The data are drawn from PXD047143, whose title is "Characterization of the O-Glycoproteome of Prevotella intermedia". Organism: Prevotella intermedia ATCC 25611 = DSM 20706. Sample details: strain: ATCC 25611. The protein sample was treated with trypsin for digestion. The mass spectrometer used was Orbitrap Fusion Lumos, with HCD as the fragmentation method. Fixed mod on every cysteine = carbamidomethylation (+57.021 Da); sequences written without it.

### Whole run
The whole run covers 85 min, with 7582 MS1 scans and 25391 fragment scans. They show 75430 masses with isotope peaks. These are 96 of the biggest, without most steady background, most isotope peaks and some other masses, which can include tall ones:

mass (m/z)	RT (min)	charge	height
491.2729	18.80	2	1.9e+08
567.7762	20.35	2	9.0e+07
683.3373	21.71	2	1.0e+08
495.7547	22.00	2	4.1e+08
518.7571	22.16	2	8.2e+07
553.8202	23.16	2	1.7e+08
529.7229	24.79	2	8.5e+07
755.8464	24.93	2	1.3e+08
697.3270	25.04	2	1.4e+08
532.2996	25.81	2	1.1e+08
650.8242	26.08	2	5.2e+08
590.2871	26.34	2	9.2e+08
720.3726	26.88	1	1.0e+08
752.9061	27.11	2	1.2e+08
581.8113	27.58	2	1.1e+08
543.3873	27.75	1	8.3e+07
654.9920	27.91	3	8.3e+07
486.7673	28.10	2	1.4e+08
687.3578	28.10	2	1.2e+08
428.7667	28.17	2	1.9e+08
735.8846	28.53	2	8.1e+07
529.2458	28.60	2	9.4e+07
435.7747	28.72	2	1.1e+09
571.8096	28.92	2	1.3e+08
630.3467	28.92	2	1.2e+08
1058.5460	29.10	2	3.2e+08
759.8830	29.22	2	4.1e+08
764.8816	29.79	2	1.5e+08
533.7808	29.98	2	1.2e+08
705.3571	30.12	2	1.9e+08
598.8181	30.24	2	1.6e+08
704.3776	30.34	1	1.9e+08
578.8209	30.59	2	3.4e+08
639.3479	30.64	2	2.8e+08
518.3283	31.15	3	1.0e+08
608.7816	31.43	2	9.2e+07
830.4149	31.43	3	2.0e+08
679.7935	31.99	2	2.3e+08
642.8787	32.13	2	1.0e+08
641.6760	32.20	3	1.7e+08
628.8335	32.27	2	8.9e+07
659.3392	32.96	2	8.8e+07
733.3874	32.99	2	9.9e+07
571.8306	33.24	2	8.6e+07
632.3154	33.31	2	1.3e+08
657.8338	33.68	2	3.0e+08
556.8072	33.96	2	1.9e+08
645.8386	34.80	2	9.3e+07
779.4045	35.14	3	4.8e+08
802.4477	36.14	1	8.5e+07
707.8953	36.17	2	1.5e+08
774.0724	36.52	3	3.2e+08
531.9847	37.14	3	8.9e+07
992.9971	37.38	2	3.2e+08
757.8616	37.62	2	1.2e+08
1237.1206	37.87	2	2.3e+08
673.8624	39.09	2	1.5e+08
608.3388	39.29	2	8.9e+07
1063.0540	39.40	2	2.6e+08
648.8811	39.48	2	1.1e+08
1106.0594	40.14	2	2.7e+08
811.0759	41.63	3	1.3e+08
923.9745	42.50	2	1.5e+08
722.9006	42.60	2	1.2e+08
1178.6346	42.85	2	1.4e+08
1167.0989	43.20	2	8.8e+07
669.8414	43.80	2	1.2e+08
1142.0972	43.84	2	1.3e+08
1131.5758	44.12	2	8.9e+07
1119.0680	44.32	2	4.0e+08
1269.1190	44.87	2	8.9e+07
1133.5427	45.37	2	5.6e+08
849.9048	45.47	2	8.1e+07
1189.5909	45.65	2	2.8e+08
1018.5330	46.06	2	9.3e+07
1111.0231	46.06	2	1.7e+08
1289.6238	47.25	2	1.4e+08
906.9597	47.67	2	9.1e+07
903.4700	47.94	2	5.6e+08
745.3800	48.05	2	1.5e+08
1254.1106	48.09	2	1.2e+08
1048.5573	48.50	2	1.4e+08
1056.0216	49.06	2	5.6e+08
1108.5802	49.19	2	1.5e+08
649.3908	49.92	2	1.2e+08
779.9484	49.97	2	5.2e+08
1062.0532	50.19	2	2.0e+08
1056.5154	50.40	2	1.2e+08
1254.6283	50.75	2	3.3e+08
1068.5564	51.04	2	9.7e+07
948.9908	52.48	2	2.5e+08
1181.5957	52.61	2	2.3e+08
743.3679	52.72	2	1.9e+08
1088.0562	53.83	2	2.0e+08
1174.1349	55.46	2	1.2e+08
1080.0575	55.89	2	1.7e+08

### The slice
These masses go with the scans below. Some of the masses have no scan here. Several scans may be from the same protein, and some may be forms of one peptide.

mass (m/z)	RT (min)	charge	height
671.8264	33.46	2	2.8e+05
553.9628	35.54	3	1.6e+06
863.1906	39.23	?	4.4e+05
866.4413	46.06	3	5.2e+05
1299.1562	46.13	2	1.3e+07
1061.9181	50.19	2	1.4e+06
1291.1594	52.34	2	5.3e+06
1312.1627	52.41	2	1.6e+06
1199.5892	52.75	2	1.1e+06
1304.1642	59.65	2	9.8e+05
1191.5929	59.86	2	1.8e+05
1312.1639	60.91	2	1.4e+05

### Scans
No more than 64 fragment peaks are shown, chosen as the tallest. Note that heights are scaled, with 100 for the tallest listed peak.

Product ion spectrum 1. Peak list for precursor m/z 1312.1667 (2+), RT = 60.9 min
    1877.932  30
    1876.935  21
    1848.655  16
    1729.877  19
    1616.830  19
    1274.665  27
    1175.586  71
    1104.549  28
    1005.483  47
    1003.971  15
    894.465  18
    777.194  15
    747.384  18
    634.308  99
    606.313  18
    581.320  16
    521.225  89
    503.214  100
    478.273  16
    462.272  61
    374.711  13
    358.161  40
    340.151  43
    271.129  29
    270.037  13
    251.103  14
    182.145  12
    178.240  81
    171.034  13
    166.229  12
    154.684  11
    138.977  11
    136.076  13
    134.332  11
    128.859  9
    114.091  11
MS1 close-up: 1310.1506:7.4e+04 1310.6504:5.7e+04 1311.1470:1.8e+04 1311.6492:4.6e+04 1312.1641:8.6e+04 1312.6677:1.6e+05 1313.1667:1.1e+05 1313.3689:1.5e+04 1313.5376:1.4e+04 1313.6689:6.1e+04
Likeliest peptide: (ac)-VESYLLFNNNLVAVMSSTHPFAK
Confidence: 0.90
From: LysR family transcriptional regulator (CTI16_11930, A0A2A6EQB7)
Ion assignments: b(4)-H2O = 503.214; b(5) = 634.308; b(4) = 521.225; y(11) = 1175.586; y(4) = 462.272; y(9) = 1005.483; b(3)-H2O = 340.151; b(3) = 358.161; y(17) isotope = 1877.932; b(2) = 271.129; y(10) = 1104.549; y(12) = 1274.665; y(17) = 1876.935; y(16) = 1729.877; b(6) = 747.384; b(7) = 894.465; a(5) = 606.313; internal SY = 251.103; imm Y = 136.076; a(1) = 114.091

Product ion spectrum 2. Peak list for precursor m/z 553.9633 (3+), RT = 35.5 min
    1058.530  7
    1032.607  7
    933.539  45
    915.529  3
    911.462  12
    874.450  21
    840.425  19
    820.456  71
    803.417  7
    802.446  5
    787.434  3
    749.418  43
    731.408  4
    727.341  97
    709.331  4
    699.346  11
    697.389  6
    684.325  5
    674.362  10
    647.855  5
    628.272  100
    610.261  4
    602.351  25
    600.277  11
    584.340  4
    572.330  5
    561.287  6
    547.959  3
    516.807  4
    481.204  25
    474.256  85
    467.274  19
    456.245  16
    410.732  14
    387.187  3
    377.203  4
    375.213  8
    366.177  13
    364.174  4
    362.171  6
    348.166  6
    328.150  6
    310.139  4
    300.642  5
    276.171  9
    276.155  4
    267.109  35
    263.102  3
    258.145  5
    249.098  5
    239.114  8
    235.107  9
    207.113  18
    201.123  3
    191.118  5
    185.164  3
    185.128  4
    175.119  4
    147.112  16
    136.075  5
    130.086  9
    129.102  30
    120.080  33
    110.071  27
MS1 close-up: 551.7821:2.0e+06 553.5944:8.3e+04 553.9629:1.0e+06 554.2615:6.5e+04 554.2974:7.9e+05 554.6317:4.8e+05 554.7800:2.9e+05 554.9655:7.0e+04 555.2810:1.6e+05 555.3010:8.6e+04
Likeliest peptide: HEVDFVLAFKPTEK
Confidence: 0.99
From: LysR family transcriptional regulator (CTI16_11930, A0A2A6EQB7)
Ion assignments: b(5) = 628.272; b(6) = 727.341; y(4) = 474.256; y(7) = 820.456; y(8) = 933.539; y(6) = 749.418; b(2) = 267.109; imm F = 120.080; y(1)-H2O = 129.102; imm H = 110.071; y(5) = 602.351; b(4) = 481.204; b(7) = 840.425; y(8)++ = 467.274; y(4)-H2O = 456.245; y(1) = 147.112; y(7)++ = 410.732; b(3) = 366.177; b(8) = 911.462; a(5) = 600.277; a(6) = 699.346; internal DF-CO = 235.107; y(1)-NH3 = 130.086; internal FK = 276.171; a(2) = 239.114; y(6)++ = 375.213; b(9) = 1058.530; y(9) = 1032.607; internal PTE = 328.150; b(3)-H2O = 348.166; internal VDF = 362.171; y(12)++ = 697.389; y(2)-H2O = 258.145; y(11)++ = 647.855; y(7)-H2O = 802.446; b(2)-H2O = 249.098; y(6)-H2O = 731.408; b(6)++ = 364.174; internal LA = 185.128; b(5)-H2O = 610.261; y(3) = 377.203; y(2) = 276.155; internal PTE-H2O = 310.139; b(6)-H2O = 709.331; y(5)-H2O = 584.340; y(9)++ = 516.807; internal DF = 263.102; y(8)-H2O = 915.529; precursor-H2O+++ = 547.959

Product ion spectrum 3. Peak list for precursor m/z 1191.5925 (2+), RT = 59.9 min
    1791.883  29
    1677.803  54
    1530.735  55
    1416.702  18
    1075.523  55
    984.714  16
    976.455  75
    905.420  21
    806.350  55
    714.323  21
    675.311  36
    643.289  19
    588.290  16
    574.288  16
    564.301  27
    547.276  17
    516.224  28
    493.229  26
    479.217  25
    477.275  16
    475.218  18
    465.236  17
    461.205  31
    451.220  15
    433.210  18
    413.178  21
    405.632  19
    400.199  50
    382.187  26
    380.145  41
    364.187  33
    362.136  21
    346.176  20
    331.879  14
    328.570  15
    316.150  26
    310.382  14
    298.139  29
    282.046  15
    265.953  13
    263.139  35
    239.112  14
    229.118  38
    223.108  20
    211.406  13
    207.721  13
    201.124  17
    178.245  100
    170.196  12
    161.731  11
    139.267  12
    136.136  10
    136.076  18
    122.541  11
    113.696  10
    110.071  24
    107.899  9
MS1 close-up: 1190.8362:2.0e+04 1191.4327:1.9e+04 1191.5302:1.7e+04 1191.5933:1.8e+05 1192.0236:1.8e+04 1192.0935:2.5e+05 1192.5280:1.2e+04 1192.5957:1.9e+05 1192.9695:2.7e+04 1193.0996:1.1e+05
Likeliest peptide: VESYLLFNNNLVAVMSSTHPF
Confidence: 0.99
From: LysR family transcriptional regulator (CTI16_11930, A0A2A6EQB7)
Ion assignments: y(9) = 976.455; y(14) = 1530.735; y(7) = 806.350; y(10) = 1075.523; y(15) = 1677.803; y(3) = 400.199; internal ESY = 380.145; b(2) = 229.118; y(6) = 675.311; y(2) = 263.139; internal SYL = 364.187; b(4)-H2O = 461.205; b(3)-H2O = 298.139; b(3) = 316.150; y(3)-H2O = 382.187; internal ESYL = 493.229; b(4) = 479.217; imm H = 110.071; y(8) = 905.420; internal SSTH = 413.178; internal ESY-H2O = 362.136; internal SYL-H2O = 346.176; y(13) = 1416.702; imm Y = 136.076; a(2) = 201.124; b(5)-H2O = 574.288; a(4) = 451.220; internal TH = 239.112

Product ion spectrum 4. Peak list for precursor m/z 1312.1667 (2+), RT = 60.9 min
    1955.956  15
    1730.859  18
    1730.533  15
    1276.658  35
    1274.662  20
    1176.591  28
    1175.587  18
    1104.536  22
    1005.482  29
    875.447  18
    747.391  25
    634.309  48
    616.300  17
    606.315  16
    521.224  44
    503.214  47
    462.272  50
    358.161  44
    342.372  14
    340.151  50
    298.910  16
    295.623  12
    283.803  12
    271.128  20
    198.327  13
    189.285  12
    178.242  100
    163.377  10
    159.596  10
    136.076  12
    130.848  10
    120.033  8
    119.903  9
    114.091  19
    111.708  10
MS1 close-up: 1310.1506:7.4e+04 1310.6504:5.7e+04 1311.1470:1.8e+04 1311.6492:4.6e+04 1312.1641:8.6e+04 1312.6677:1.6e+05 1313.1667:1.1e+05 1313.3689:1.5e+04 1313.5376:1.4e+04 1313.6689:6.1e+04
Likeliest peptide: (ac)-VESYLLFNNNLVAVMSSTHPFAK
Confidence: 0.40
From: LysR family transcriptional regulator (CTI16_11930, A0A2A6EQB7), if the peptide is right
Ion assignments: y(4) = 462.272; b(3)-H2O = 340.151; b(5) = 634.309; b(4)-H2O = 503.214; b(3) = 358.161; b(4) = 521.224; y(9) = 1005.482; b(6) = 747.391; y(12) = 1274.662; b(2) = 271.128; a(1) = 114.091; y(11) = 1175.587; b(5)-H2O = 616.300; a(5) = 606.315; imm Y = 136.076

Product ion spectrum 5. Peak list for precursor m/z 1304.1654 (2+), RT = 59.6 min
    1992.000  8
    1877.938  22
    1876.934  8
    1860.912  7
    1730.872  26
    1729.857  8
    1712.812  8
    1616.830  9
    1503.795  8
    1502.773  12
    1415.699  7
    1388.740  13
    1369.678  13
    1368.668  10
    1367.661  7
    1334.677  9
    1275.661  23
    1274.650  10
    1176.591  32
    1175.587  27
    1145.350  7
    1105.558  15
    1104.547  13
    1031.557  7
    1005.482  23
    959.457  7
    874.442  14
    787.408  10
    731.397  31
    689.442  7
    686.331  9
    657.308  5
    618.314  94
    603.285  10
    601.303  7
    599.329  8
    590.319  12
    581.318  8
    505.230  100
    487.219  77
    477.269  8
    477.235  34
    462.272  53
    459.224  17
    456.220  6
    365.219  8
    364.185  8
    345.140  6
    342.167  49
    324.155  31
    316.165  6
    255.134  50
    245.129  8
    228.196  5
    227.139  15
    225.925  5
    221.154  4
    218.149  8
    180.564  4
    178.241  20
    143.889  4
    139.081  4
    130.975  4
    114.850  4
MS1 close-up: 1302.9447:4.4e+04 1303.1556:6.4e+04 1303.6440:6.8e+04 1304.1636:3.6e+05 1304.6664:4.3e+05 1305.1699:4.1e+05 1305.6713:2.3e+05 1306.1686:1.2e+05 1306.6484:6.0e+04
Compared with scan 1, this peptide measures about 16.00 Da lighter. Recurring here: scan 1's y(4), y(9), y(10), y(11), y(12), y(16) and y(17). Moved by the same mass: that scan's b(2) to 255.134, b(3) to 342.167, b(4) to 505.230, b(5) to 618.314, b(6) to 731.397.
Likeliest peptide: (+26)-VESYLLFNNNLVAVMSSTHPFAK
Confidence: 0.90
From: LysR family transcriptional regulator (CTI16_11930, A0A2A6EQB7)
Ion assignments: b(4) = 505.230; b(5) = 618.314; b(4)-H2O = 487.219; y(4) = 462.272; b(2) = 255.134; b(3) = 342.167; a(4) = 477.235; y(11) isotope = 1176.591; b(6) = 731.397; b(3)-H2O = 324.155; y(11) = 1175.587; y(9) = 1005.482; y(10) isotope = 1105.558; a(2) = 227.139; y(8) = 874.442; y(10) = 1104.547; a(5) = 590.319; y(7) = 787.408; y(12) = 1274.650; y(3) = 365.219; y(16) = 1729.857; y(5) = 599.329; b(13) = 1503.795; y(2) = 218.149; internal SYL = 364.185; internal PF = 245.129; internal SYLL = 477.269; y(17) = 1876.934; internal PFA = 316.165; internal NNNL = 456.220

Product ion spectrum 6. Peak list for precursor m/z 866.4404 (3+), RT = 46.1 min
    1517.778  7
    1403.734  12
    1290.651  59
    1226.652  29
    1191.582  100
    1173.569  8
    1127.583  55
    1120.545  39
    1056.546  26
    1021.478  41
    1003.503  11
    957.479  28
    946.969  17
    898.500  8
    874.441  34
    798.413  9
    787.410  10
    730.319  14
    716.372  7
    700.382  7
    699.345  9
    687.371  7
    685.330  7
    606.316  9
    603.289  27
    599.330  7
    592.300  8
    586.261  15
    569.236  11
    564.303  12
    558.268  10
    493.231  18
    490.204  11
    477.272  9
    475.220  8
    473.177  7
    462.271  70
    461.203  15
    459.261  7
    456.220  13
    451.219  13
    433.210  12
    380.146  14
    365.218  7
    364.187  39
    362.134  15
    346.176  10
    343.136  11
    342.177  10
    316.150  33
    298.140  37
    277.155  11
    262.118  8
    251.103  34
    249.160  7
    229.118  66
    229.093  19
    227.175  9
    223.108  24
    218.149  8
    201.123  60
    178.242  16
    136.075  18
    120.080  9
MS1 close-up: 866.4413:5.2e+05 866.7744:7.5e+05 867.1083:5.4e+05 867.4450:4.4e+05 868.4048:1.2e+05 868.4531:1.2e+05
Relative to scan 5, the neutral mass is about 10.02 Da lighter. The peaks in common include that scan's y(2), y(3), y(4), y(5), y(7) and y(8).
Likeliest peptide: VESYLLFNNNLVAVM(ox)SSTHPFAK
Confidence: 0.99
From: LysR family transcriptional regulator (CTI16_11930, A0A2A6EQB7)
Ion assignments: y(11) = 1191.582; y(4) = 462.271; b(2) = 229.118; a(2) = 201.123; y(12) = 1290.651; y(11)-CH4SO = 1127.583; y(9) = 1021.478; internal SYL = 364.187; y(10) = 1120.545; b(3)-H2O = 298.140; y(8) = 874.441; internal SY = 251.103; b(3) = 316.150; y(12)-CH4SO = 1226.652; y(9)-CH4SO = 957.479; y(10)-CH4SO = 1056.546; internal SY-CO = 223.108; internal NN = 229.093; imm Y = 136.075; internal ESYL = 493.231; y(17)++ = 946.969; internal ESY-H2O = 362.134; b(4)-H2O = 461.203; internal ESY = 380.146; internal NNNL = 456.220; y(13) = 1403.734; a(5) = 564.303; internal YL = 277.155; y(18)++ = 1003.503; internal NNN = 343.136; internal FNNN = 490.204; y(7) = 787.410; y(6)-NH3++ = 342.177; internal SYL-H2O = 346.176; internal SYLL = 477.272; imm F = 120.080; internal LL = 227.175; b(5) = 592.300; internal FN = 262.118; y(2) = 218.149; y(11)-H2O = 1173.569; y(3) = 365.218; b(6)-H2O = 687.371; y(6) = 700.382; internal YL-CO = 249.160; y(5) = 599.330; y(14) = 1517.778

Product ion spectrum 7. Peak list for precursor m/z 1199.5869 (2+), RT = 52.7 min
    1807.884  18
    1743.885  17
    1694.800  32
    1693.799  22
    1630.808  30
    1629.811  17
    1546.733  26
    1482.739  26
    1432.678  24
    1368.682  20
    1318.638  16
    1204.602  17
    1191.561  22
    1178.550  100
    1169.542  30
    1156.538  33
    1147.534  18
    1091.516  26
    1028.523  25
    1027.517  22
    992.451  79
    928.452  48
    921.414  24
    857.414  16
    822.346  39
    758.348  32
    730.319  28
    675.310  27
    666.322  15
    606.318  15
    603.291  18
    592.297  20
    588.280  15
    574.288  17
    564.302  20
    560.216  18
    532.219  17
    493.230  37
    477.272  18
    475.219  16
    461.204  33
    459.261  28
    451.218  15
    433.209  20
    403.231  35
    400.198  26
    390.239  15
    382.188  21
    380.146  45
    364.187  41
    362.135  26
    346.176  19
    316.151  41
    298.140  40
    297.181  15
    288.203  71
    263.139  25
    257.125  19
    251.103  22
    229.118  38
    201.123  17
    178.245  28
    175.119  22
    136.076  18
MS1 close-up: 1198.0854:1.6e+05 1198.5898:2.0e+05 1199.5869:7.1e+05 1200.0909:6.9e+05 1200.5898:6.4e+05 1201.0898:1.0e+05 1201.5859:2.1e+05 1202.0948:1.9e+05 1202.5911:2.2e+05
Compared with scan 3, this peptide measures about 15.99 Da heavier. The peaks in common include that scan's b(2), b(3), y(2), y(3) and y(6). Shifted by that mass: that scan's y(7) to 822.346, y(8) to 921.414, y(9) to 992.451, y(10) to 1091.516, y(13) to 1432.678.
Likeliest peptide: VESYLLFNNNLVAVM(ox)SSTHPF
Confidence: 0.99
From: LysR family transcriptional regulator (CTI16_11930, A0A2A6EQB7)
Ion assignments: y(9) = 992.451; y(9)-CH4SO = 928.452; internal ESY = 380.146; b(3) = 316.151; internal SYL = 364.187; b(3)-H2O = 298.140; y(7) = 822.346; b(2) = 229.118; internal ESYL = 493.230; b(4)-H2O = 461.204; y(7)-CH4SO = 758.348; y(15) isotope = 1694.800; y(15)-CH4SO isotope = 1630.808; y(6) = 675.310; internal ESY-H2O = 362.135; y(10) = 1091.516; y(3) = 400.198; y(14)-CH4SO = 1482.739; y(14) = 1546.733; y(2) = 263.139; y(10)-CH4SO isotope = 1028.523; y(13) = 1432.678; y(8) = 921.414; y(15) = 1693.799; y(10)-CH4SO = 1027.517; y(3)-H2O = 382.188; y(13)-CH4SO = 1368.682; a(5) = 564.302; b(5) = 592.297; internal SYL-H2O = 346.176; imm Y = 136.076; internal SYLL = 477.272; y(11) = 1204.602; a(2) = 201.123; y(15)-CH4SO = 1629.811; b(5)-H2O = 574.288; y(8)-CH4SO = 857.414; y(12) = 1318.638; internal YLL = 390.239; y(5) = 588.280

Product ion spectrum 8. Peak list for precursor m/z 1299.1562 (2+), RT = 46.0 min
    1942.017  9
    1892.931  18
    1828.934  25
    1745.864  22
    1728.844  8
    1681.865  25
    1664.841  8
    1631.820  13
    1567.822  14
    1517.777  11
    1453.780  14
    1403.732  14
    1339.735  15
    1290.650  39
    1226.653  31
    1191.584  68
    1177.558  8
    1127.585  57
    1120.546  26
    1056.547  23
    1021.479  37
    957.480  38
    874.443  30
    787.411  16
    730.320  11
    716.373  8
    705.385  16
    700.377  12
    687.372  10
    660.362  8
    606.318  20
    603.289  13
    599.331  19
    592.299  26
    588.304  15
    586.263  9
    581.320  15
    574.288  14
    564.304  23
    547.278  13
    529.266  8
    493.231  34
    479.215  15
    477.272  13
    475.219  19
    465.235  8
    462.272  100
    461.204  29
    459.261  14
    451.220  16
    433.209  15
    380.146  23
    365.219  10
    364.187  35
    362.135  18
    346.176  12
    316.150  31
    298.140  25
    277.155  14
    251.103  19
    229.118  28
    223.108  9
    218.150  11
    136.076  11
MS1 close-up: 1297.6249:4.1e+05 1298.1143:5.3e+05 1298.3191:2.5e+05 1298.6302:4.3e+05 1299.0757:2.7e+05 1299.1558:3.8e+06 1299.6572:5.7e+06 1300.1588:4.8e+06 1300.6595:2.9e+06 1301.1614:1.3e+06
Same neutral mass as scan 6, at another charge and at about the same time. Shared peaks include scan 6's y(7), y(8), y(9), y(10), y(11), y(12), y(13) and y(14).
Likeliest peptide: VESYLLFNNNLVAVM(ox)SSTHPFAK
Confidence: 0.99
From: LysR family transcriptional regulator (CTI16_11930, A0A2A6EQB7)
Ion assignments: y(4) = 462.272; y(11) = 1191.584; y(11)-CH4SO = 1127.585; y(12) = 1290.650; y(9)-CH4SO = 957.480; y(9) = 1021.479; internal SYL = 364.187; internal ESYL = 493.231; b(3) = 316.150; y(12)-CH4SO = 1226.653; y(8) = 874.443; b(4)-H2O = 461.204; b(2) = 229.118; b(5) = 592.299; y(10) = 1120.546; y(16)-CH4SO = 1681.865; b(3)-H2O = 298.140; y(17)-CH4SO = 1828.934; a(5) = 564.304; y(10)-CH4SO = 1056.547; internal ESY = 380.146; y(16) = 1745.864; internal SY = 251.103; y(5) = 599.331; internal ESY-H2O = 362.135; y(17) = 1892.931; b(6) = 705.385; y(7) = 787.411; a(4) = 451.220; y(13)-CH4SO = 1339.735; b(4) = 479.215; y(15)-CH4SO = 1567.822; y(13) = 1403.732; y(14)-CH4SO = 1453.780; internal YL = 277.155; b(5)-H2O = 574.288; y(15) = 1631.820; internal SYLL = 477.272; y(6) = 700.377; internal SYL-H2O = 346.176; y(2) = 218.150; imm Y = 136.076; y(14) = 1517.777; y(3) = 365.219; b(6)-H2O = 687.372; internal SY-CO = 223.108; y(18)-CH4SO = 1942.017; b(10)-NH3 = 1177.558; y(16)-NH3 = 1728.844

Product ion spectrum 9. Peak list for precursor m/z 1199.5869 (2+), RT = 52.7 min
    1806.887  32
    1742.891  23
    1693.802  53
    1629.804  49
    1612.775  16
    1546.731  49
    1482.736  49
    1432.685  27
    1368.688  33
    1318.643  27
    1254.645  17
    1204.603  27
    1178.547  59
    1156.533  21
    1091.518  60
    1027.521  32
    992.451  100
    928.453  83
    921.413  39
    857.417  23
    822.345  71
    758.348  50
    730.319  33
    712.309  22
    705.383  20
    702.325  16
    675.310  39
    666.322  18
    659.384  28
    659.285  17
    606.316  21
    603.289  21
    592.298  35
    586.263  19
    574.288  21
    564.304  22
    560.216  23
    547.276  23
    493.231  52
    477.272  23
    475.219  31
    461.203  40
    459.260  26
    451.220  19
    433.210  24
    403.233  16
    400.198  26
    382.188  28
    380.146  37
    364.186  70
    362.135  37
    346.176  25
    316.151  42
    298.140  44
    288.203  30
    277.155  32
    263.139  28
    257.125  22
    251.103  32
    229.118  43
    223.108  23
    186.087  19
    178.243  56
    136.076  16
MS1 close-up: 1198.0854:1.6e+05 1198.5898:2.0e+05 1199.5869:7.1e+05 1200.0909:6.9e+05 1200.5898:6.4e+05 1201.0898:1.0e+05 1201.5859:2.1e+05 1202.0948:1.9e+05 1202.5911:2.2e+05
The same precursor as scan 7 and at about the same time. Recurring here: scan 7's y(8), y(9), y(10), y(11), y(12), y(13), y(14) and y(15).
Likeliest peptide: VESYLLFNNNLVAVM(ox)SSTHPF
Confidence: 0.99
From: LysR family transcriptional regulator (CTI16_11930, A0A2A6EQB7)
Ion assignments: y(9) = 992.451; y(9)-CH4SO = 928.453; y(7) = 822.345; internal SYL = 364.186; y(10) = 1091.518; y(15) = 1693.802; internal ESYL = 493.231; y(7)-CH4SO = 758.348; y(14)-CH4SO = 1482.736; y(15)-CH4SO = 1629.804; y(14) = 1546.731; b(3)-H2O = 298.140; b(2) = 229.118; b(3) = 316.151; b(4)-H2O = 461.203; y(8) = 921.413; y(6) = 675.310; internal ESY-H2O = 362.135; internal ESY = 380.146; b(5) = 592.298; y(13)-CH4SO = 1368.688; y(16) = 1806.887; y(10)-CH4SO = 1027.521; y(2) = 263.139; y(3)-H2O = 382.188; y(11) = 1204.603; y(13) = 1432.685; y(12) = 1318.643; y(3) = 400.198; internal SYL-H2O = 346.176; internal SYLL = 477.272; y(8)-CH4SO = 857.417; y(16)-CH4SO = 1742.891; a(5) = 564.304; b(5)-H2O = 574.288; b(6) = 705.383; y(12)-CH4SO = 1254.645; imm Y = 136.076

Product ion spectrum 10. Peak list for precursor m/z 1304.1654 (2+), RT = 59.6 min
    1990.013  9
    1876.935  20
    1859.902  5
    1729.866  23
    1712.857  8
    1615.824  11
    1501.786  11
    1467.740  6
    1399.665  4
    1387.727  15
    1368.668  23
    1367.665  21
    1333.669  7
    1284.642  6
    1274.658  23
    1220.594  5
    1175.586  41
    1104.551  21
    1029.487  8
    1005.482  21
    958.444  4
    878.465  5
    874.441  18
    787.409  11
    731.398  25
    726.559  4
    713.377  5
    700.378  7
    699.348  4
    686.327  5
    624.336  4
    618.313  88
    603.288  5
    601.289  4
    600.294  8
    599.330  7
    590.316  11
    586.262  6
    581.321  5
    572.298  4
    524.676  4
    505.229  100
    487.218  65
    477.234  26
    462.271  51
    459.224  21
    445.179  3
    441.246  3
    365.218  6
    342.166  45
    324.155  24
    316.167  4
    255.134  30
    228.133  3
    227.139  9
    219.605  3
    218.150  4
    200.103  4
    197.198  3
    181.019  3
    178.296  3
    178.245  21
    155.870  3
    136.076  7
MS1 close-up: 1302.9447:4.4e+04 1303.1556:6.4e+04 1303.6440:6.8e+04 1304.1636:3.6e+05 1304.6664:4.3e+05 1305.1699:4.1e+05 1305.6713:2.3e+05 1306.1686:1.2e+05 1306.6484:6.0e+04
Same precursor as scan 5 and at about the same time. Shared peaks include scan 5's y(7), y(8), y(9), y(10), y(11), y(12), y(16) and y(17).
Likeliest peptide: (+26)-VESYLLFNNNLVAVMSSTHPFAK
Confidence: 0.90
From: LysR family transcriptional regulator (CTI16_11930, A0A2A6EQB7)
Ion assignments: b(4) = 505.229; b(5) = 618.313; b(4)-H2O = 487.218; y(4) = 462.271; b(3) = 342.166; y(11) = 1175.586; b(2) = 255.134; a(4) = 477.234; b(6) = 731.398; b(3)-H2O = 324.155; y(12) = 1274.658; y(16) = 1729.866; y(10) = 1104.551; y(9) = 1005.482; y(17) = 1876.935; y(8) = 874.441; y(13) = 1387.727; y(15) = 1615.824; y(14) = 1501.786; a(5) = 590.316; y(7) = 787.409; y(18) = 1990.013; a(2) = 227.139; y(16)-NH3 = 1712.857; b(11) = 1333.669; y(5) = 599.330; imm Y = 136.076; y(6) = 700.378; y(3) = 365.218; b(10) = 1220.594; b(7) = 878.465; y(17)-NH3 = 1859.902; y(2) = 218.150; internal PFA = 316.167; internal NNLV = 441.246; internal NL = 228.133

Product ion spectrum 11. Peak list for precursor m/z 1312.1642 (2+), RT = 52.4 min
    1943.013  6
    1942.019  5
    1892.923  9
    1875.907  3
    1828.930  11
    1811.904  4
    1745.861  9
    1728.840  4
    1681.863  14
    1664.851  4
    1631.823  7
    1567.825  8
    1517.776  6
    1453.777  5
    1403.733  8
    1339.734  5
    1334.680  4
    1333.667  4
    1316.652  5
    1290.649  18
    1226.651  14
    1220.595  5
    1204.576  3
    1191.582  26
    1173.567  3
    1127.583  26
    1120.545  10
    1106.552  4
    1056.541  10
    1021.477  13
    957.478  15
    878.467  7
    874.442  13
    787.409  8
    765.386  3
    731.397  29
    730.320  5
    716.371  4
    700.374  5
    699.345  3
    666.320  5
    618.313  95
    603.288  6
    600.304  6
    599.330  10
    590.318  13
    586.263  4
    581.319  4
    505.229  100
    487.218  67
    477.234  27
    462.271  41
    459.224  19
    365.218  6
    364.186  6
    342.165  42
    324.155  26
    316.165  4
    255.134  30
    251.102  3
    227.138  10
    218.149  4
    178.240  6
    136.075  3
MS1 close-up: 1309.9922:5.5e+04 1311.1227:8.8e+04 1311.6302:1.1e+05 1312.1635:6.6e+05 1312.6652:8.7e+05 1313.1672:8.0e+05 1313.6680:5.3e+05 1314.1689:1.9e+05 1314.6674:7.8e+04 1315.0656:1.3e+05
Against scan 5, the neutral mass is about 16.00 Da heavier. The peaks in common include scan 5's b(5), b(6), y(2), y(3), y(4), y(5), y(7) and y(8). Moved by the same mass: that scan's y(9) to 1021.477, y(10) to 1120.545, y(11) to 1191.582, y(12) to 1290.649, y(16) to 1745.861.
Likeliest peptide: (+26)-VESYLLFNNNLVAVM(ox)SSTHPFAK
Confidence: 0.90
From: LysR family transcriptional regulator (CTI16_11930, A0A2A6EQB7)
Ion assignments: b(4) = 505.229; b(5) = 618.313; b(4)-H2O = 487.218; b(3) = 342.165; y(4) = 462.271; b(2) = 255.134; b(6) = 731.397; a(4) = 477.234; b(3)-H2O = 324.155; y(11) = 1191.582; y(11)-CH4SO = 1127.583; y(12) = 1290.649; y(9)-CH4SO = 957.478; y(12)-CH4SO = 1226.651; y(16)-CH4SO = 1681.863; a(5) = 590.318; y(9) = 1021.477; y(8) = 874.442; y(17)-CH4SO = 1828.930; a(2) = 227.138; y(5) = 599.330; y(10)-CH4SO = 1056.541; y(10) = 1120.545; y(16) = 1745.861; y(17) = 1892.923; y(7) = 787.409; y(13) = 1403.733; y(15)-CH4SO = 1567.825; b(7) = 878.467; y(15) = 1631.823; y(18)-CH4SO isotope = 1943.013; internal SYL = 364.186; b(5)-H2O = 600.304; y(14) = 1517.776; y(3) = 365.218; y(14)-CH4SO = 1453.777; b(10) = 1220.595; b(11)-NH3 = 1316.652; y(13)-CH4SO = 1339.734; y(6) = 700.374; y(18)-CH4SO = 1942.019; b(11) isotope = 1334.680; b(9) = 1106.552; internal PFA = 316.165; b(11) = 1333.667; y(2) = 218.149; y(16)-NH3 = 1728.840; y(11)-H2O = 1173.567; imm Y = 136.075; y(17)-NH3 = 1875.907; internal SY = 251.102

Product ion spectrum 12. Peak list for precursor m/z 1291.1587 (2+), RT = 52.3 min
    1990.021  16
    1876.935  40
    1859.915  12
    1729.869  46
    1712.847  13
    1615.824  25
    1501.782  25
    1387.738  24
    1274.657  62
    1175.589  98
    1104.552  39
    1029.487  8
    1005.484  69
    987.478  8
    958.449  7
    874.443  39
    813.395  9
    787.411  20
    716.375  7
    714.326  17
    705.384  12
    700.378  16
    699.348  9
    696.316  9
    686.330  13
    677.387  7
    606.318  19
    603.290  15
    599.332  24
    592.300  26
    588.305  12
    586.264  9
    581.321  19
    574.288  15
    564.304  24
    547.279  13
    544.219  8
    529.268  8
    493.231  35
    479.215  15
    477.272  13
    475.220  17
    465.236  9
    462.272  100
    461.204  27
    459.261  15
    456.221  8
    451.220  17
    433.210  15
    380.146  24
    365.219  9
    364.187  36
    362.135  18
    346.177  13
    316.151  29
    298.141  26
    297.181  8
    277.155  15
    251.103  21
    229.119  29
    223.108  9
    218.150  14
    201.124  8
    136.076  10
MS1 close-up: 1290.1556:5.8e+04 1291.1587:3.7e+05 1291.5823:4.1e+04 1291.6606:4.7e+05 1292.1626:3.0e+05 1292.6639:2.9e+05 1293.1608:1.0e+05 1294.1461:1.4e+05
Compared with scan 8, the neutral mass is about 15.99 Da lighter. Shared peaks include scan 8's b(6), y(2), y(3), y(4), y(5), y(6), y(7) and y(8). Shifted by that mass: that scan's y(9) to 1005.484, y(10) to 1104.552, y(11) to 1175.589, y(12) to 1274.657, y(13) to 1387.738.
Likeliest peptide: VESYLLFNNNLVAVMSSTHPFAK
Confidence: 0.99
From: LysR family transcriptional regulator (CTI16_11930, A0A2A6EQB7)
Ion assignments: y(4) = 462.272; y(11) = 1175.589; y(9) = 1005.484; y(12) = 1274.657; y(16) = 1729.869; y(17) = 1876.935; y(10) = 1104.552; y(8) = 874.443; internal SYL = 364.187; internal ESYL = 493.231; b(3) = 316.151; b(2) = 229.119; b(4)-H2O = 461.204; b(3)-H2O = 298.141; b(5) = 592.300; y(15) = 1615.824; y(14) = 1501.782; y(13) = 1387.738; internal ESY = 380.146; a(5) = 564.304; y(5) = 599.332; internal SY = 251.103; y(7) = 787.411; internal ESY-H2O = 362.135; a(4) = 451.220; y(6) = 700.378; y(18) = 1990.021; internal YL = 277.155; b(5)-H2O = 574.288; b(4) = 479.215; y(2) = 218.150; y(16)-NH3 = 1712.847; internal SYL-H2O = 346.177; internal SYLL = 477.272; y(17)-NH3 = 1859.915; b(6) = 705.384; imm Y = 136.076; internal SY-CO = 223.108; y(3) = 365.219; a(2) = 201.124; y(9)-H2O = 987.478; internal NNNL = 456.221; a(6) = 677.387

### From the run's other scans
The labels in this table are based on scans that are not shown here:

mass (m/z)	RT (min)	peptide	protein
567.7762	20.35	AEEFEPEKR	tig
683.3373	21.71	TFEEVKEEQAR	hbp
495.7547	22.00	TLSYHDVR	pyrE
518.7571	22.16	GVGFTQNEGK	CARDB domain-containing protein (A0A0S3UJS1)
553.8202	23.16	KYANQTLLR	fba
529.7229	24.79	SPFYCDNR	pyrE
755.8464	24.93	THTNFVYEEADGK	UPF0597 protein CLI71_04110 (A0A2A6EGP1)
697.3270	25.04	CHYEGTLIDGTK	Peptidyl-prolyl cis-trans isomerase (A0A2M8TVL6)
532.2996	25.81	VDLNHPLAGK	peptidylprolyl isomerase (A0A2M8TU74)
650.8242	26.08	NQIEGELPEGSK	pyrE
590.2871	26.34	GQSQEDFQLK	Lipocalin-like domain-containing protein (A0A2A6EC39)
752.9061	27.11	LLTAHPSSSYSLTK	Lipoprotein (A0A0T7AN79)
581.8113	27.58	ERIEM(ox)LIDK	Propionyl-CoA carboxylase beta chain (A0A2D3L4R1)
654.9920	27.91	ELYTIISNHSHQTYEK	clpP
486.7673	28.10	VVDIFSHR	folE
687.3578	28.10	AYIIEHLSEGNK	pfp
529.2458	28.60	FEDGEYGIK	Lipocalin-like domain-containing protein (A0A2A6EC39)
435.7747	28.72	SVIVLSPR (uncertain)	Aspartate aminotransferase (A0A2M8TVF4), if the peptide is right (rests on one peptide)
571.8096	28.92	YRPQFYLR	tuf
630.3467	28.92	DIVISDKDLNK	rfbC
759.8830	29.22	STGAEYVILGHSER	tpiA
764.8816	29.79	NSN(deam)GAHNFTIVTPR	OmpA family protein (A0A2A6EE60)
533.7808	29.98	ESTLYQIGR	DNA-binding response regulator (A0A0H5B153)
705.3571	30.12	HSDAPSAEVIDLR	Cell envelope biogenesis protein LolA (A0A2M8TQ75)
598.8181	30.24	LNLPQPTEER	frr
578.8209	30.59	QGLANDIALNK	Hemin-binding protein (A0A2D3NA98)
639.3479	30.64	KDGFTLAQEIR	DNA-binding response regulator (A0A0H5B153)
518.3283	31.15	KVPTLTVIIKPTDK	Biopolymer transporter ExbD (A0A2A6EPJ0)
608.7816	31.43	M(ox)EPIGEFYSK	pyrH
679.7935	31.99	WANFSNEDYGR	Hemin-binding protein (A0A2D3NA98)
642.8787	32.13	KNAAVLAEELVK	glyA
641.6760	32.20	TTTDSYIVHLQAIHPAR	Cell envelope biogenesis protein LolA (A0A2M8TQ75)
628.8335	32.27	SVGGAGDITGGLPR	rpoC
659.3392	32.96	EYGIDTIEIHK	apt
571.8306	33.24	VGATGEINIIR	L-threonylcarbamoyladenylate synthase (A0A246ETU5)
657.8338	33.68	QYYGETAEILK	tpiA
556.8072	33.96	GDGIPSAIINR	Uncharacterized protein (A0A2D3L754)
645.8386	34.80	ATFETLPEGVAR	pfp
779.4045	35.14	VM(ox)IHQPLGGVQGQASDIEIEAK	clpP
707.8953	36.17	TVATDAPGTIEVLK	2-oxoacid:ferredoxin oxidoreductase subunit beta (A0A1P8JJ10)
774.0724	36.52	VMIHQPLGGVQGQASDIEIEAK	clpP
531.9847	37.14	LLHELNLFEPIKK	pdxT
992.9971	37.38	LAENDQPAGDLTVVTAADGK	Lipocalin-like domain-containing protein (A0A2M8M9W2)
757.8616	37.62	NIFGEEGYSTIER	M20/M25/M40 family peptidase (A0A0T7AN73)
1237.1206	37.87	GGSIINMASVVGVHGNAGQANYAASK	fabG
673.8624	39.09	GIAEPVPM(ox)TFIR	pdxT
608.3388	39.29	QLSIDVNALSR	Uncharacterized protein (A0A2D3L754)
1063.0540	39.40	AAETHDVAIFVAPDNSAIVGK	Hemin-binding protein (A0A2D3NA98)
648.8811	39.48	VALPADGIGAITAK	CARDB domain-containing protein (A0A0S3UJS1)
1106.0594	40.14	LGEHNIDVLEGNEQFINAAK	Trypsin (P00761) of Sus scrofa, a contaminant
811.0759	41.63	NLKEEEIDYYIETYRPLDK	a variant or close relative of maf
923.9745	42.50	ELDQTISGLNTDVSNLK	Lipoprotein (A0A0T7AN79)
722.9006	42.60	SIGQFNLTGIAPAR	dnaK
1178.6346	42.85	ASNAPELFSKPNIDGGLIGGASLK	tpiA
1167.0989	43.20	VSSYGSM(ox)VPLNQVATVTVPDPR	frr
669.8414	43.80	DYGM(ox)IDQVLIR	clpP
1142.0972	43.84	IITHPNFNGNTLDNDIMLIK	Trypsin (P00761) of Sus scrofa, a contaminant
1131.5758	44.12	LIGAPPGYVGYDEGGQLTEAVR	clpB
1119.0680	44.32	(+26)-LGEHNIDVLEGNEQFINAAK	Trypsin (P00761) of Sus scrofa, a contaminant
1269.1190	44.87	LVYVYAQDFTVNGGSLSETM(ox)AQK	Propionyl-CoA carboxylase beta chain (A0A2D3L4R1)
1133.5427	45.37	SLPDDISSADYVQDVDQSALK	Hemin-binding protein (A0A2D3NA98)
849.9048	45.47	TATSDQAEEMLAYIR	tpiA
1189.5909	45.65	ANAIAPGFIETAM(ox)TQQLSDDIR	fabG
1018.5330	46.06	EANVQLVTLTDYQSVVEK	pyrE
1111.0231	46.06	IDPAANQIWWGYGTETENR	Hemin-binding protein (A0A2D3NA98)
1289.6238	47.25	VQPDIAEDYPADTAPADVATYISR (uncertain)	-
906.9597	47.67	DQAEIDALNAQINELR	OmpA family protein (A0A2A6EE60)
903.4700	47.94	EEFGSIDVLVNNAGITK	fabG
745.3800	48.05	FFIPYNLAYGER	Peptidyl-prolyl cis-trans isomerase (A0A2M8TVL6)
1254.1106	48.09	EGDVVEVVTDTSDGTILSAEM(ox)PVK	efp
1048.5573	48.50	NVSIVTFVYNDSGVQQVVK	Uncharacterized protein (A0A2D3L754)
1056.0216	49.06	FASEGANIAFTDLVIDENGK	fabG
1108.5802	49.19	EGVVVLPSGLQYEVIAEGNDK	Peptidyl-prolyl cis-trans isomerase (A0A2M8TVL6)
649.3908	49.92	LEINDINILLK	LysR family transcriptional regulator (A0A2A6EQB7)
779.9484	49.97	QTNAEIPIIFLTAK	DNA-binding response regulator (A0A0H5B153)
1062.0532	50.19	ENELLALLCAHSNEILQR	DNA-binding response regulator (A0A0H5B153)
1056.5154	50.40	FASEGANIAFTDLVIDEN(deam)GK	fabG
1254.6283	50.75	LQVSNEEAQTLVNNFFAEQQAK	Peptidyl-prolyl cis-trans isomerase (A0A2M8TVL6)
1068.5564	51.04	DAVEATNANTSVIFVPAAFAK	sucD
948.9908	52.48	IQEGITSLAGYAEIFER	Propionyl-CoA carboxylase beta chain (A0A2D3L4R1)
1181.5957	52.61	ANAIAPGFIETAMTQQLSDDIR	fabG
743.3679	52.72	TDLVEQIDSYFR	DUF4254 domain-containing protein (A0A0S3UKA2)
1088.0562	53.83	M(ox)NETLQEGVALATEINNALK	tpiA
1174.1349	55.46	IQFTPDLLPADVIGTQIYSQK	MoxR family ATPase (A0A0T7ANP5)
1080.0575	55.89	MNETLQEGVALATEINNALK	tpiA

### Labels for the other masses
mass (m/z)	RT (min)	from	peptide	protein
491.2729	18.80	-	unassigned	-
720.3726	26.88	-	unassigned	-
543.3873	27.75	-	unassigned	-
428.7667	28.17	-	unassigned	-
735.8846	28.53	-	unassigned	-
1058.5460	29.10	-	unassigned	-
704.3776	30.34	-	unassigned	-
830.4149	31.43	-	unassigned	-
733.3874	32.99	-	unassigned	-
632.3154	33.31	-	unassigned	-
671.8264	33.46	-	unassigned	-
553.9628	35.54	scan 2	HEVDFVLAFKPTEK	LysR family transcriptional regulator (A0A2A6EQB7)
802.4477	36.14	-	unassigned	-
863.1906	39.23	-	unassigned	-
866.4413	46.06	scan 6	VESYLLFNNNLVAVM(ox)SSTHPFAK	LysR family transcriptional regulator (A0A2A6EQB7)
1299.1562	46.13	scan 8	VESYLLFNNNLVAVM(ox)SSTHPFAK	LysR family transcriptional regulator (A0A2A6EQB7)
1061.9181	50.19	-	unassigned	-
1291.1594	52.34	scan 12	VESYLLFNNNLVAVMSSTHPFAK	LysR family transcriptional regulator (A0A2A6EQB7)
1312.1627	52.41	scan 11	(+26)-VESYLLFNNNLVAVM(ox)SSTHPFAK	LysR family transcriptional regulator (A0A2A6EQB7)
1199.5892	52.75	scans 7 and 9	VESYLLFNNNLVAVM(ox)SSTHPF	LysR family transcriptional regulator (A0A2A6EQB7)
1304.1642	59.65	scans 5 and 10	(+26)-VESYLLFNNNLVAVMSSTHPFAK	LysR family transcriptional regulator (A0A2A6EQB7)
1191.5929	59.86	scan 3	VESYLLFNNNLVAVMSSTHPF	LysR family transcriptional regulator (A0A2A6EQB7)
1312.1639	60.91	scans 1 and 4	(ac)-VESYLLFNNNLVAVMSSTHPFAK	LysR family transcriptional regulator (A0A2A6EQB7)

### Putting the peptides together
- Scans 1, 2, 3, 5, 6, 7, 8, 9, 10, 11 and 12: 3 peptides of LysR family transcriptional regulator (CTI16_11930, A0A2A6EQB7). These scans cover residues 138-151 and 155-177 of its 302 residues. Scan 4 may belong here too.